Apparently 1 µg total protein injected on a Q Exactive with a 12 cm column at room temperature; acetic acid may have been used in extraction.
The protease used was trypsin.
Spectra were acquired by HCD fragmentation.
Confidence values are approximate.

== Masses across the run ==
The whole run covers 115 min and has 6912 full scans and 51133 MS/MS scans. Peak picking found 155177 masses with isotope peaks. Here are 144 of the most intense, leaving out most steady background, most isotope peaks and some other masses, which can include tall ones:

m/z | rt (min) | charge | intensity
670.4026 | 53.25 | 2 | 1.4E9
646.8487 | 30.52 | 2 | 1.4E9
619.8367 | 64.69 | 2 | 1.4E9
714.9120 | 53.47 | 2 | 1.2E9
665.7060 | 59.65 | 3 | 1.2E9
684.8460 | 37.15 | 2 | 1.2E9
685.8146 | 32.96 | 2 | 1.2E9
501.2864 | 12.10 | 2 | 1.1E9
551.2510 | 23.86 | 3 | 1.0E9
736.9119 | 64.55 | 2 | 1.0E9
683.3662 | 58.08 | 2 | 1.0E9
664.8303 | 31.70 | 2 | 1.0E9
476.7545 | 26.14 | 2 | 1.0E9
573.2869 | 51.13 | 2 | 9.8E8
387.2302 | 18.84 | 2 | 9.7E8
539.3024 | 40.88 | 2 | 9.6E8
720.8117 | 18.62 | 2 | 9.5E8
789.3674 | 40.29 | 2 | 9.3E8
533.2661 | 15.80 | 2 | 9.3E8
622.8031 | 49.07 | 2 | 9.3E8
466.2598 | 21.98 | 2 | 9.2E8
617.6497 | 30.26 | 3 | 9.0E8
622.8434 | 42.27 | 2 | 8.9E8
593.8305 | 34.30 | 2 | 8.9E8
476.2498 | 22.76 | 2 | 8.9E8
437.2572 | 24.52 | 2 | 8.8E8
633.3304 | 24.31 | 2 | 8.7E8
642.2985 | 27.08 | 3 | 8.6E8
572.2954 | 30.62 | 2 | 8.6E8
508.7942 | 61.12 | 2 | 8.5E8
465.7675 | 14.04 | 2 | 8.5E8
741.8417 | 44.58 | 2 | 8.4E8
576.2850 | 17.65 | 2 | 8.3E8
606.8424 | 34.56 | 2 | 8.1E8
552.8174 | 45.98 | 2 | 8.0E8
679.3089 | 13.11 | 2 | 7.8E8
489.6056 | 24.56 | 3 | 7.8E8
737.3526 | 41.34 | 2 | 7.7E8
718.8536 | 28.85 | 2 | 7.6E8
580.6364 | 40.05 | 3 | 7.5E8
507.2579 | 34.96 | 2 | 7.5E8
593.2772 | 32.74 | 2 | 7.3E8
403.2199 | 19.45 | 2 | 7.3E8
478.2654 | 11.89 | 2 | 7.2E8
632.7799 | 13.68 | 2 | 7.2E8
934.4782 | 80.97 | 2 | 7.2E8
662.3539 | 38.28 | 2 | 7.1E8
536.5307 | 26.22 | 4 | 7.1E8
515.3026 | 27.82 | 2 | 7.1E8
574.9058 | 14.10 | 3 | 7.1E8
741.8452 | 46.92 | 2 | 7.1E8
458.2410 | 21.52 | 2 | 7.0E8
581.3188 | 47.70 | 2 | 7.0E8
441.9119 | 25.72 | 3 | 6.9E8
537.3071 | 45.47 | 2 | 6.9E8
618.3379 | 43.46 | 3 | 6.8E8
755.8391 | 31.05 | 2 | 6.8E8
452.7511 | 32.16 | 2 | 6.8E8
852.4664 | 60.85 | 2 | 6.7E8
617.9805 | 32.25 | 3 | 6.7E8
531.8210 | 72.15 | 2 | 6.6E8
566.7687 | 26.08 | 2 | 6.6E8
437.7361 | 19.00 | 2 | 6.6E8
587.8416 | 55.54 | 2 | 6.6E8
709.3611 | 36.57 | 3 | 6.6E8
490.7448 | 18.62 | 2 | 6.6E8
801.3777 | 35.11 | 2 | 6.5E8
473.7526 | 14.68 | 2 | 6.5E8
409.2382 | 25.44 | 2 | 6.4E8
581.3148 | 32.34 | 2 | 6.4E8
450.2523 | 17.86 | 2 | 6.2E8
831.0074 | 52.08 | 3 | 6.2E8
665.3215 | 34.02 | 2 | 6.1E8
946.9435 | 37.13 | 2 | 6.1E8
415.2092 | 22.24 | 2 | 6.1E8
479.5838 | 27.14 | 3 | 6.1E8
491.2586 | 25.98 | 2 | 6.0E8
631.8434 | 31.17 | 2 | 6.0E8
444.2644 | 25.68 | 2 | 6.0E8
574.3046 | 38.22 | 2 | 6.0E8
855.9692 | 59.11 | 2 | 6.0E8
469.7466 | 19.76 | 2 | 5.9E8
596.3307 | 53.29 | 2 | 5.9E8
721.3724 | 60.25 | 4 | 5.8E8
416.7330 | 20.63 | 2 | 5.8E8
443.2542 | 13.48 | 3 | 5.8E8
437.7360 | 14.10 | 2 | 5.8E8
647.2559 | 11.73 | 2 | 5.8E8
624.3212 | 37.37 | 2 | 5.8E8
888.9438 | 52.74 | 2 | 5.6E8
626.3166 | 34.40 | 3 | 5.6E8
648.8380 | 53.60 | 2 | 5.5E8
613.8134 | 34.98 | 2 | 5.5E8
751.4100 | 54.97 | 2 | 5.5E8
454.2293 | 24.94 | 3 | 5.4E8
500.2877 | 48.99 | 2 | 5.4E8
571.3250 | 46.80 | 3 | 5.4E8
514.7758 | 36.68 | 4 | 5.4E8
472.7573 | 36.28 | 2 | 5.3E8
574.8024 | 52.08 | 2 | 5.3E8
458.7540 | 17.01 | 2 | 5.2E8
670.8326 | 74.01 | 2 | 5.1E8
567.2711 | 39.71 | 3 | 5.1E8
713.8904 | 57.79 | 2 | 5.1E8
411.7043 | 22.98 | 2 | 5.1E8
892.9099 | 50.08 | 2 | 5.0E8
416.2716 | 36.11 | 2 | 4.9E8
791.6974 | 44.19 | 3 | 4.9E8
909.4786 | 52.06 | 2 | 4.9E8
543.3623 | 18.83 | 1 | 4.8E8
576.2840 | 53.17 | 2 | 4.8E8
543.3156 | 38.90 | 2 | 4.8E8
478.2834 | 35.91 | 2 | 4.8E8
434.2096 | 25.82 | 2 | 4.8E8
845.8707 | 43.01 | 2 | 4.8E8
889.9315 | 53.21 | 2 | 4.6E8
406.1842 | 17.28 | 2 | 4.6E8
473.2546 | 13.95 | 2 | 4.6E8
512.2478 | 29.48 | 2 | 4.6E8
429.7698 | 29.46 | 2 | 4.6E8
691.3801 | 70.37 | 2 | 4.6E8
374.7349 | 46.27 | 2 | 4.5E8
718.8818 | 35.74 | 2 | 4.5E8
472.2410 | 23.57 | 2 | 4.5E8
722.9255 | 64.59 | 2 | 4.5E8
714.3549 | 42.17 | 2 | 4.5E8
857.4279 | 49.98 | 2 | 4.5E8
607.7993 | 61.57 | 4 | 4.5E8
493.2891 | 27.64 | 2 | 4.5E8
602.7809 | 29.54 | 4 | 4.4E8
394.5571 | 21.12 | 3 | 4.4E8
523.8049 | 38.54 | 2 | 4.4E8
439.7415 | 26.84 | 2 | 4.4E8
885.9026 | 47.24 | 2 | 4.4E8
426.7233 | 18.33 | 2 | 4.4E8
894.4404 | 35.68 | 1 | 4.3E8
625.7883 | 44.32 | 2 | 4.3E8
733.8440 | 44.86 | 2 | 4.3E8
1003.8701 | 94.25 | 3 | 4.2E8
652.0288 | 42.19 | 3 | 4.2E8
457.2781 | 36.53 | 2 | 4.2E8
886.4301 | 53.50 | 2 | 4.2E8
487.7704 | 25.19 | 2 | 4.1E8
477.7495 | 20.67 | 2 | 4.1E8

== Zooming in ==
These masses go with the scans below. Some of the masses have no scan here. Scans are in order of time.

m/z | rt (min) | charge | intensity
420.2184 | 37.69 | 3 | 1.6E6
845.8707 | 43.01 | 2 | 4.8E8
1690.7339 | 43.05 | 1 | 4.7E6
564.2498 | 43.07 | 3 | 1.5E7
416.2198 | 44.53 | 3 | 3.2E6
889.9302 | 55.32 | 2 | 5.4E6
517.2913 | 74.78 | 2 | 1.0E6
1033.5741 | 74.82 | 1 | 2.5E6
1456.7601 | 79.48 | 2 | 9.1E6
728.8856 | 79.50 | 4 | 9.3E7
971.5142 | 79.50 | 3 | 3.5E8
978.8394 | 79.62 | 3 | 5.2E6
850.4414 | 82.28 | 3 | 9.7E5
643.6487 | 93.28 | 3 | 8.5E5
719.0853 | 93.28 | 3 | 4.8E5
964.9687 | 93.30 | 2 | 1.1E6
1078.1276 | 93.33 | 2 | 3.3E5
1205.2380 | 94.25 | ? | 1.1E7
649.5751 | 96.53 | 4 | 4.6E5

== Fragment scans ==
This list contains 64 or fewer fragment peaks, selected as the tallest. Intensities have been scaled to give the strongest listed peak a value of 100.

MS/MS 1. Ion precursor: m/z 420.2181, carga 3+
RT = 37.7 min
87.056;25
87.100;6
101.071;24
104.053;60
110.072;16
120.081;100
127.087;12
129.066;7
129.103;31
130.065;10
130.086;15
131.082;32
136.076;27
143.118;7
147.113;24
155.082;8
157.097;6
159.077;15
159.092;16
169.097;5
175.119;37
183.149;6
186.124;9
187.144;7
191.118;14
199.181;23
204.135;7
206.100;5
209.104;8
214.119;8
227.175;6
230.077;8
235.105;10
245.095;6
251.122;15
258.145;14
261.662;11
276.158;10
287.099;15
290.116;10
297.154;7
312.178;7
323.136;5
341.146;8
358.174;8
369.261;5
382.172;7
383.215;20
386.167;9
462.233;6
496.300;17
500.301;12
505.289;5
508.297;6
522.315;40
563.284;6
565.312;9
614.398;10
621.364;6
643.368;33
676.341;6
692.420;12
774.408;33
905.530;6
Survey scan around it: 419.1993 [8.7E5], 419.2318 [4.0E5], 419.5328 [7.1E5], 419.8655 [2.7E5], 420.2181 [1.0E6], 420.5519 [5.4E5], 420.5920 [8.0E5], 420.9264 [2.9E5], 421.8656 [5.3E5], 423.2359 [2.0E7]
Match: VGDNVMFLAHR [0.99]
Ion assignments: 120.081 = imm(F), 104.053 = imm(M), 175.119 = y1, 643.368 = y5, 774.408 = y6, 129.103 = a2, 87.056 = imm(N), 383.215 = y3, 496.300 = y4, 110.072 = imm(H), 287.099 = internal-GDN, 386.167 = b4, 358.174 = a4, 312.178 = y2, 157.097 = b2

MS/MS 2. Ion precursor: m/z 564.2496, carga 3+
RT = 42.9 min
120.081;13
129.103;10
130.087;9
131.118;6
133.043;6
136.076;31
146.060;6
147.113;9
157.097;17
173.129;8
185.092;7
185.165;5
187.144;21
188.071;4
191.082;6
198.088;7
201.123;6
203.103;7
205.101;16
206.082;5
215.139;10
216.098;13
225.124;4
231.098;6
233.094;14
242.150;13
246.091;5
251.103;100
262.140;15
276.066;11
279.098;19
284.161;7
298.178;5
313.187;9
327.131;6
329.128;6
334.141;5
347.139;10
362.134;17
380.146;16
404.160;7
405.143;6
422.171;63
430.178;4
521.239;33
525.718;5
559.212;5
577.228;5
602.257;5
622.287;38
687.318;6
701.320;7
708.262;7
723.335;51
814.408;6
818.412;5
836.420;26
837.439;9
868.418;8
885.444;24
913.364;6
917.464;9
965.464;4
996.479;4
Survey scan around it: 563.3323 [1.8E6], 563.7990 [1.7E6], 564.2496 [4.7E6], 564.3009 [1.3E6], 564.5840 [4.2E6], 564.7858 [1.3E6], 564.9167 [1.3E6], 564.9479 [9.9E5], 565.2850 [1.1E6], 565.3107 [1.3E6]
Match: DYTMNTELTTVC(cam)DK [0.99]
Ion assignments: 251.103 = a2, 422.171 = y3, 723.335 = y6, 622.287 = y5, 521.239 = y4, 136.076 = imm(Y), 836.420 = y7, 187.144 = internal-LT-CO, 279.098 = b2, 362.134 = b3-H2O, 380.146 = b3, 205.101 = internal-TM-CO, 262.140 = y2, 233.094 = internal-TM, 216.098 = internal-NT, 276.066 = internal-C(cam)D, 215.139 = internal-LT, 347.139 = internal-TMN, 129.103 = y1-H2O, 130.087 = y1-NH3, 147.113 = y1, 173.129 = internal-TV-CO, 203.103 = internal-TT, 708.262 = b6-H2O, 185.092 = internal-TT-H2O, 404.160 = y3-H2O, 198.088 = internal-NT-H2O, 405.143 = y3-NH3, 201.123 = internal-TV, 329.128 = internal-TMN-H2O, 133.043 = imm(C(cam)), 231.098 = internal-TE, 818.412 = y7-H2O, 246.091 = internal-MN, 965.464 = y8

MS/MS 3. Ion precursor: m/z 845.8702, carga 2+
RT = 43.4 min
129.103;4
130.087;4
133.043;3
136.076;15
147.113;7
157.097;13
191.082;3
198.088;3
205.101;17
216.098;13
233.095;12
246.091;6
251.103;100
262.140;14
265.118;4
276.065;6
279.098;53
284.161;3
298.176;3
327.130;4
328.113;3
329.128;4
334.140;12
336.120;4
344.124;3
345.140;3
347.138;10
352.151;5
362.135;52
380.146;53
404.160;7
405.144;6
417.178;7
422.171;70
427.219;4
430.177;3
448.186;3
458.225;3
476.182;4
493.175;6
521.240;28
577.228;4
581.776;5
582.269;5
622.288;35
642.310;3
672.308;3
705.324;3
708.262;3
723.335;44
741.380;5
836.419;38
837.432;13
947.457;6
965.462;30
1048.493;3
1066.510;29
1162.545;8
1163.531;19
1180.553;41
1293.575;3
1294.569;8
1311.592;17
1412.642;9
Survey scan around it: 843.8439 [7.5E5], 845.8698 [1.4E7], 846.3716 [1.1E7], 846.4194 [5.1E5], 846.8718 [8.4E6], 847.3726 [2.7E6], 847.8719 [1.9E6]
The same neutral mass as scan 2, in a different charge state. The peaks in common include scan 2's y1, y2, y3, y4, y5, y6, y7 and y8.
Match: DYTMNTELTTVC(cam)DK [0.99]
Ion assignments: 251.103 = a2, 422.171 = y3, 279.098 = b2, 380.146 = b3, 362.135 = b3-H2O, 723.335 = y6, 1180.553 = y10, 836.419 = y7, 622.288 = y5, 965.462 = y8, 1066.510 = y9, 521.240 = y4, 1163.531 = y10-NH3, 1311.592 = y11, 205.101 = internal-TM-CO, 136.076 = imm(Y), 262.140 = y2, 216.098 = internal-NT, 233.095 = internal-TM, 347.138 = internal-TMN, 1412.642 = y12, 1162.545 = y10-H2O, 1294.569 = y11-NH3, 147.113 = y1, 404.160 = y3-H2O, 246.091 = internal-MN, 276.065 = internal-C(cam)D, 493.175 = b4-H2O, 947.457 = y8-H2O, 405.144 = y3-NH3, 581.776 = y10-H2O²⁺, 352.151 = a3, 582.269 = y10-NH3²⁺, 476.182 = internal-MNTE, 129.103 = y1-H2O, 329.128 = internal-TMN-H2O, 265.118 = internal-YT, 130.087 = y1-NH3, 327.130 = internal-NTE-H2O, 1293.575 = y11-H2O, 705.324 = y6-H2O, 1048.493 = y9-H2O, 708.262 = b6-H2O, 448.186 = internal-TMNT, 458.225 = internal-NTEL, 198.088 = internal-NT-H2O, 345.140 = internal-NTE, 133.043 = imm(C(cam))

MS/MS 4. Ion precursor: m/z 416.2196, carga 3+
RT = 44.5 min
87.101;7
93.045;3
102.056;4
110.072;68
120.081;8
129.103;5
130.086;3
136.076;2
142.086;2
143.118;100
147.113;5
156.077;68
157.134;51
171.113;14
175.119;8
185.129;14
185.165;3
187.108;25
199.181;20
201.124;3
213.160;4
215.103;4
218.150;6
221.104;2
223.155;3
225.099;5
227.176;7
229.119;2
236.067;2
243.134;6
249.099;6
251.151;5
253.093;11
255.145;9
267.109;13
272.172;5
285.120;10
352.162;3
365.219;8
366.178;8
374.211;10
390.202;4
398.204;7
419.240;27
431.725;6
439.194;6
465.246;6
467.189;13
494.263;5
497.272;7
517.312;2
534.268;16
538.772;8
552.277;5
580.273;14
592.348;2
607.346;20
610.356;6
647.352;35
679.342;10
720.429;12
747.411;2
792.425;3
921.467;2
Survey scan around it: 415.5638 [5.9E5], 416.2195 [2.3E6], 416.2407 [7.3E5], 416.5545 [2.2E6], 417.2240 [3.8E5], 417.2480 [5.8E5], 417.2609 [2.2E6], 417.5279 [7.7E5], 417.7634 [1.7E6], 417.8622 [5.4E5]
Match: unassigned

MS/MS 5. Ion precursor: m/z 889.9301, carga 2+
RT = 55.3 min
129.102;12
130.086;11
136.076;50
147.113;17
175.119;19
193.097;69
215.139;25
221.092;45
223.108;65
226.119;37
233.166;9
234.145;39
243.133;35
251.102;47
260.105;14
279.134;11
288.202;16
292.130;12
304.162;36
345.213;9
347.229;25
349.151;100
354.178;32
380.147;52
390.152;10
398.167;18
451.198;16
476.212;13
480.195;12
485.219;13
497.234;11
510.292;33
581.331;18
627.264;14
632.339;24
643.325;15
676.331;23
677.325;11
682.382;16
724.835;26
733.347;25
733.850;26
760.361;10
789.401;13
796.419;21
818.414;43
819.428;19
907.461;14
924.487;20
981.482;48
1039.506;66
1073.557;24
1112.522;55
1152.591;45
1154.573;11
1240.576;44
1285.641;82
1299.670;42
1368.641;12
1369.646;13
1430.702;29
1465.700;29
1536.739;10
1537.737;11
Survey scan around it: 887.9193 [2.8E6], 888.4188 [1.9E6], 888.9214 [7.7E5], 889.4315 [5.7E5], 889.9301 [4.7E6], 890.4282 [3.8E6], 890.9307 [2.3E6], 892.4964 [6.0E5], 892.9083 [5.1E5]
Match: GYQMFIDQNTAYLSK [0.99]
Ion assignments: 349.151 = b3, 193.097 = a2, 1039.506 = y9, 136.076 = imm(Y), 1152.591 = y10, 221.092 = b2, 1299.670 = y11, 234.145 = y2, 510.292 = y4, 1430.702 = y12, 347.229 = y3, 796.419 = y7, 924.487 = y8, 581.331 = y5, 147.113 = y1, 682.382 = y6, 627.264 = b5, 907.461 = y8-NH3, 129.102 = y1-H2O, 480.195 = b4, 130.086 = y1-NH3
Likely also present: LEAPQQMYWNTELR (2+), giving 175.119 = y1, 243.133 = b2, 288.202 = y2, 632.339 = y5, 818.414 = y6, 981.482 = y7, 1112.522 = y8, 1240.576 = y9, 1368.641 = y10, 1465.700 = y11, 1536.739 = y12

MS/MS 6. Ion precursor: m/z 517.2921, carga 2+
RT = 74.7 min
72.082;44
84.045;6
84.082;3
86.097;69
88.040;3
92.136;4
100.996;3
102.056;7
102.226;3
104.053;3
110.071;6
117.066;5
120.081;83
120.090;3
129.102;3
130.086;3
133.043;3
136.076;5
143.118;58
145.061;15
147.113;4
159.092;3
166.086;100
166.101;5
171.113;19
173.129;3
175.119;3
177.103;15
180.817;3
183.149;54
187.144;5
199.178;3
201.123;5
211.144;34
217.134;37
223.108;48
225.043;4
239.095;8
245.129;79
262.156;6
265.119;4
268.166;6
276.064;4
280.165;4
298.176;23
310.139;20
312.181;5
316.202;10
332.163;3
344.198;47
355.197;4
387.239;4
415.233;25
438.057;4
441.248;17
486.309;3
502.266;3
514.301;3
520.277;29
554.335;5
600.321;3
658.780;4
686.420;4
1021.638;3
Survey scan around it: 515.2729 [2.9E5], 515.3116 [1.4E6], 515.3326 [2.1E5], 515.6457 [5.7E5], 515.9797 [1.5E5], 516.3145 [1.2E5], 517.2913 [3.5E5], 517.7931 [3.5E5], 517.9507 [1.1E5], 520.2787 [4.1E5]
Match: AVPFVPISGF [0.99]
Ion assignments: 166.086 = y1, 120.081 = imm(F), 245.129 = internal-PF, 86.097 = imm(L/I), 143.118 = a2, 183.149 = internal-PI-CO, 223.108 = y2, 344.198 = internal-VPF, 72.082 = imm(V), 217.134 = internal-PF-CO, 211.144 = internal-PI, 520.277 = y5, 415.233 = b4, 298.176 = internal-PIS, 310.139 = y3, 171.113 = b2, 441.248 = internal-PFVP, 145.061 = internal-SG, 268.166 = b3, 554.335 = internal-PFVPI, 201.123 = internal-IS, 117.066 = internal-SG-CO, 355.197 = internal-PISG, 280.165 = internal-PIS-H2O, 387.239 = a4, 486.309 = a5, 502.266 = y5-H2O, 514.301 = b5, 173.129 = internal-IS-CO

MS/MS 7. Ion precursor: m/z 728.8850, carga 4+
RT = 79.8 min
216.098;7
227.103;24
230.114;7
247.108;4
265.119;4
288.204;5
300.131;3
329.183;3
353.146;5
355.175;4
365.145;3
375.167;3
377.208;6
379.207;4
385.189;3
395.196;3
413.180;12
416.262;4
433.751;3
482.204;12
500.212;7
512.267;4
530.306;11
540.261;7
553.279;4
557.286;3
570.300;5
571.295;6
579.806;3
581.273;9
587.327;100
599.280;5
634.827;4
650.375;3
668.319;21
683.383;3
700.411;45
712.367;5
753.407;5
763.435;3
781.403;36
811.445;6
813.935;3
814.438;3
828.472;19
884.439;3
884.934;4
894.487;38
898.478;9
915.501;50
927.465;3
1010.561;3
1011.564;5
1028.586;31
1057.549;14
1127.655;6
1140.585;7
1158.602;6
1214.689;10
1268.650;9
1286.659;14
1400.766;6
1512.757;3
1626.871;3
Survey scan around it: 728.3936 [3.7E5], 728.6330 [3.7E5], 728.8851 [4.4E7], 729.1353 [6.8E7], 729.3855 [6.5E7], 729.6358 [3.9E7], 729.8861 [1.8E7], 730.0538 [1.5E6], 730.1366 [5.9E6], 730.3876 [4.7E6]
Match: MSALHQIIYTQPEWSVLSQIGNQLR [0.99]
Ion assignments: 587.327 = y5, 915.501 = y8, 700.411 = y6, 894.487 = b8, 781.403 = b7, 1028.586 = y9, 227.103 = internal-PE, 668.319 = b6, 828.472 = y7, 1057.549 = b9, 1286.659 = b11, 413.180 = internal-PEW, 530.306 = y4, 1214.689 = y11, 898.478 = y8-NH3, 1268.650 = b11-H2O, 1140.585 = b10-H2O, 540.261 = b5, 500.212 = internal-PEWS, 216.098 = internal-SQ, 230.114 = internal-TQ, 811.445 = y7-NH3, 1127.655 = y10, 1400.766 = y12, 571.295 = b10-NH3²⁺, 1158.602 = b10, 288.204 = y2, 712.367 = internal-PEWSVL, 570.300 = y5-NH3, 753.407 = a7, 1011.564 = y9-NH3, 599.280 = internal-PEWSV, 416.262 = y3, 634.827 = b11-H2O²⁺, 265.119 = internal-YT, 247.108 = internal-YT-H2O, 884.934 = b15-H2O²⁺ isotope, 379.207 = internal-LHQ, 512.267 = a5, 1512.757 = b13, 814.438 = y14²⁺ isotope, 300.131 = internal-GNQ, 579.806 = b10²⁺, 385.189 = b4-H2O, 683.383 = y6-NH3, 884.439 = b15-H2O²⁺, 813.935 = y14²⁺, 329.183 = internal-LSQ, 1626.871 = y14

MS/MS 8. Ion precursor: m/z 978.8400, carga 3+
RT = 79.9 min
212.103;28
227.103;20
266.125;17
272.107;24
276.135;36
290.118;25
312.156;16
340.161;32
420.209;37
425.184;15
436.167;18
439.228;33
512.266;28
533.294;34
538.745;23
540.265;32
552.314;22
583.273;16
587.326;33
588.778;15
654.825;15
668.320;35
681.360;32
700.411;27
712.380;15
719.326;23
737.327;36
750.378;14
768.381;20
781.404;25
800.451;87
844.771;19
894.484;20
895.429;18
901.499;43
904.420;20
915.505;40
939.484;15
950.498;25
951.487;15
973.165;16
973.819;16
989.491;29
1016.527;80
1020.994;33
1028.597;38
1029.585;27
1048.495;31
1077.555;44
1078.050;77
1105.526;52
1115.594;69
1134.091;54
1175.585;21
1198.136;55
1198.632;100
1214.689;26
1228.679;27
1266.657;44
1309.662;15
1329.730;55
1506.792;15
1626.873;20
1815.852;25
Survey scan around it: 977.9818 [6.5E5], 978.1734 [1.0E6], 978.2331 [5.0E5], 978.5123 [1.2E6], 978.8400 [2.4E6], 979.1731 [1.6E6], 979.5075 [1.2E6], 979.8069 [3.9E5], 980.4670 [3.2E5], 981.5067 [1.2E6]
Match: unassigned

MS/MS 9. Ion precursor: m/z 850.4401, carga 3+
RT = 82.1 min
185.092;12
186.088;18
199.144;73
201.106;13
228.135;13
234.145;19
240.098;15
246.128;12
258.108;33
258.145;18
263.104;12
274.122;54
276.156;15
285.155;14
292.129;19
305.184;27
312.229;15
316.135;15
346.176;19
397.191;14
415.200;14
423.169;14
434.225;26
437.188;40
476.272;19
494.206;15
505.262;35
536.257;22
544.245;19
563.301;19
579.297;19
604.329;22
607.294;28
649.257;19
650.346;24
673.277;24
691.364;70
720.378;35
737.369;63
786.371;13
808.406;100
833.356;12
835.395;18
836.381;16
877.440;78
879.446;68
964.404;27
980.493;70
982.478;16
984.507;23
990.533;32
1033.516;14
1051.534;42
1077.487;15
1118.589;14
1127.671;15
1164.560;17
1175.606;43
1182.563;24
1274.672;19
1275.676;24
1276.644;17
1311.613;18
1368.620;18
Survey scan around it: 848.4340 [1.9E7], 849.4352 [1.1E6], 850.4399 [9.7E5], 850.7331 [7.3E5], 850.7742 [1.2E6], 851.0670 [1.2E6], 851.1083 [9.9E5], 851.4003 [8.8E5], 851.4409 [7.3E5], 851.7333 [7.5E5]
Match: VVLPMSVEEYQVGQLWSVAEASK [0.99]
Ion assignments: 877.440 = y8, 199.144 = b2, 691.364 = y7, 1175.606 = y11, 505.262 = y5, 990.533 = y9, 305.184 = y3, 434.225 = y4, 1275.676 = y12 isotope, 984.507 = b9, 604.329 = y6, 579.297 = y11-H2O²⁺, 1274.672 = y12, 544.245 = internal-PMSVE, 234.145 = y2, 258.145 = internal-SVA, 312.229 = b3, 316.135 = internal-PMS, 1118.589 = y10, 415.200 = internal-PMSV, 285.155 = internal-QVG
Likely also present: LC(cam)YVALDFEQEMATAASSSSLEK (3+), giving 274.122 = b2, 276.156 = y2, 437.188 = b3, 476.272 = y4, 536.257 = b4, 563.301 = y5, 607.294 = b5, 720.378 = b6, 737.369 = y7, 808.406 = y8, 879.446 = y9, 980.493 = y10, 982.478 = b8, 1051.534 = y11, 1182.563 = y12, 1311.613 = y13, 1368.620 = b11

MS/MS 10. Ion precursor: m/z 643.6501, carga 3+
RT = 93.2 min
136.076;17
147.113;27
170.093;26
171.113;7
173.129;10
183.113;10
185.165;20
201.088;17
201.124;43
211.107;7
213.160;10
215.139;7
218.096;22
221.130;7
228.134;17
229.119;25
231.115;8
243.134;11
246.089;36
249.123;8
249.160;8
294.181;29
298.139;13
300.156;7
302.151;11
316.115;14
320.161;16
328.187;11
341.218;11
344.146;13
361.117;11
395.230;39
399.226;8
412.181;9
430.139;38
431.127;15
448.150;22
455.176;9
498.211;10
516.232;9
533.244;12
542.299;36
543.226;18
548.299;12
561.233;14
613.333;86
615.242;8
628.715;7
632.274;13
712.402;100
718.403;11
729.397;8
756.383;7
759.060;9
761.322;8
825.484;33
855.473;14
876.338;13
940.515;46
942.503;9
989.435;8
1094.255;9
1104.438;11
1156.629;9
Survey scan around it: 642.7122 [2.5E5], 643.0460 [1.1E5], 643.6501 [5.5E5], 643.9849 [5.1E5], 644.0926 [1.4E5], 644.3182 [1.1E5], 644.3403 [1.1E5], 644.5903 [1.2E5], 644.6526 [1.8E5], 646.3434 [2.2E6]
Match: NMDSIAEDLDIVAFTFK [0.99]
Ion assignments: 712.402 = y6, 613.333 = y5, 940.515 = y8, 201.124 = internal-SI, 395.230 = y3, 430.139 = b4-H2O, 246.089 = b2, 542.299 = y4, 825.484 = y7, 294.181 = y2, 147.113 = y1, 229.119 = internal-DL, 218.096 = a2, 448.150 = b4, 185.165 = internal-IV-CO, 543.226 = b5-H2O, 201.088 = internal-AE, 320.161 = internal-AFT, 431.127 = b4-NH3, 316.115 = internal-AED, 561.233 = b5, 344.146 = internal-DLD, 632.274 = b6, 876.338 = b8, 1104.438 = b10, 361.117 = b3, 328.187 = internal-DIV, 302.151 = internal-AFT-H2O, 183.113 = internal-SI-H2O, 173.129 = internal-SI-CO, 213.160 = internal-IV, 761.322 = b7, 615.242 = b6-NH3, 249.123 = internal-FT, 989.435 = b9, 399.226 = internal-DIVA, 231.115 = internal-FT-H2O, 171.113 = internal-VA, 221.130 = internal-FT-CO

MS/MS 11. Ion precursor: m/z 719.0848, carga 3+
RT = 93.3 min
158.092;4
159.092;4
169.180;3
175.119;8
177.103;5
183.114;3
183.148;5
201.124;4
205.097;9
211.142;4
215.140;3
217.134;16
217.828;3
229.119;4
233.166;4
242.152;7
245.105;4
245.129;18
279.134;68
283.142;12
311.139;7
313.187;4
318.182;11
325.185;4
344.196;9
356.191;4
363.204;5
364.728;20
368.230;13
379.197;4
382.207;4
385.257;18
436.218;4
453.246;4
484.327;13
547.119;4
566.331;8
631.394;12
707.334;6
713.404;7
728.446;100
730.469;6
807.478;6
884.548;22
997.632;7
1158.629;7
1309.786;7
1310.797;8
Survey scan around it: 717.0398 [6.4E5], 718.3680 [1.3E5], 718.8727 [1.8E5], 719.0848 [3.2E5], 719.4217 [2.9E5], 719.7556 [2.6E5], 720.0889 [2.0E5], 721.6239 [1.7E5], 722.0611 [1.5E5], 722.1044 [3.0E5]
Match: GFLFGPQVAIQLGVPFVPIR [0.99]
Ion assignments: 728.446 = y6, 884.548 = y8, 364.728 = y6²⁺, 385.257 = y3, 245.129 = internal-PF, 217.134 = internal-PF-CO, 368.230 = y3-NH3, 484.327 = y4, 283.142 = internal-GPQ, 631.394 = y5, 318.182 = b3, 344.196 = internal-VPF, 205.097 = b2, 175.119 = y1, 1158.629 = b11, 997.632 = y9, 713.404 = parent-NH3³⁺, 242.152 = internal-IQ, 183.148 = internal-PI-CO, 177.103 = a2, 158.092 = y1-NH3, 382.207 = internal-GPQV, 325.185 = internal-PQV, 313.187 = internal-AIQ, 211.142 = internal-PI

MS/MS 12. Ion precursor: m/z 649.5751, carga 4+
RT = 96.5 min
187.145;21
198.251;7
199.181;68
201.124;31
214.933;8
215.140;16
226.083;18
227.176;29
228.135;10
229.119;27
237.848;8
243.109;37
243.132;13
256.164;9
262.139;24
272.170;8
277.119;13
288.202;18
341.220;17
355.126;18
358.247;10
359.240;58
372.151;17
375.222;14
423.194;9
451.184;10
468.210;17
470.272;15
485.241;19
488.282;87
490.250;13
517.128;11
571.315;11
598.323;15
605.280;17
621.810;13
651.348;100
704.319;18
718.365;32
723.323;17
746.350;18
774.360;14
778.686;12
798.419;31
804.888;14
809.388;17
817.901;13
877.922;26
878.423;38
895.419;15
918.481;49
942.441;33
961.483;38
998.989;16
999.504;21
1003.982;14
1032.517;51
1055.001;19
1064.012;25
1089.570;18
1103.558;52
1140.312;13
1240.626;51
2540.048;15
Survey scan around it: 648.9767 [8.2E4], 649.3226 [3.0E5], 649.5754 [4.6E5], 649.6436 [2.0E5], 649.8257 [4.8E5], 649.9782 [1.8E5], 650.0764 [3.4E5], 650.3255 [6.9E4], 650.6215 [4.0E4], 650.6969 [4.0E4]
Match: no reliable match
Several fragments fit a peptide of similar m/z: LLNQELEFETHHAAYFYEAIR (4+), giving 227.176 = b2, 288.202 = y2, 341.220 = b3, 359.240 = y3, 488.282 = y4, 598.323 = b5, 651.348 = y5, 798.419 = y6, 961.483 = y7, 1032.517 = y8, 1103.558 = y9

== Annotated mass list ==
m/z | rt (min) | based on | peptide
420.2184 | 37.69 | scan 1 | VGDNVMFLAHR
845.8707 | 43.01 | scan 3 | DYTMNTELTTVC(cam)DK
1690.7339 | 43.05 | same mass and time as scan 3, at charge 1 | DYTMNTELTTVC(cam)DK
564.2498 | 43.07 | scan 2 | DYTMNTELTTVC(cam)DK
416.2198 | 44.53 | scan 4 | unassigned
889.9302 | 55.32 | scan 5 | GYQMFIDQNTAYLSK
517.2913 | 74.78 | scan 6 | AVPFVPISGF
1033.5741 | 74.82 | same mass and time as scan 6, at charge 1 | AVPFVPISGF
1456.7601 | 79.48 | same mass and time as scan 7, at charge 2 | MSALHQIIYTQPEWSVLSQIGNQLR
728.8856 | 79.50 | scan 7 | MSALHQIIYTQPEWSVLSQIGNQLR
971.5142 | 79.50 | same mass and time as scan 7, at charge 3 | MSALHQIIYTQPEWSVLSQIGNQLR
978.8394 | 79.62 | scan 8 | unassigned
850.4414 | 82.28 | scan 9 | VVLPMSVEEYQVGQLWSVAEASK
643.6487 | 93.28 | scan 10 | NMDSIAEDLDIVAFTFK
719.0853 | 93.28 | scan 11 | GFLFGPQVAIQLGVPFVPIR
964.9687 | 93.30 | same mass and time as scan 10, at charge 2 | NMDSIAEDLDIVAFTFK
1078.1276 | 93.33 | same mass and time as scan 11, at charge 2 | GFLFGPQVAIQLGVPFVPIR
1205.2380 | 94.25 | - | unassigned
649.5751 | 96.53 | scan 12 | unassigned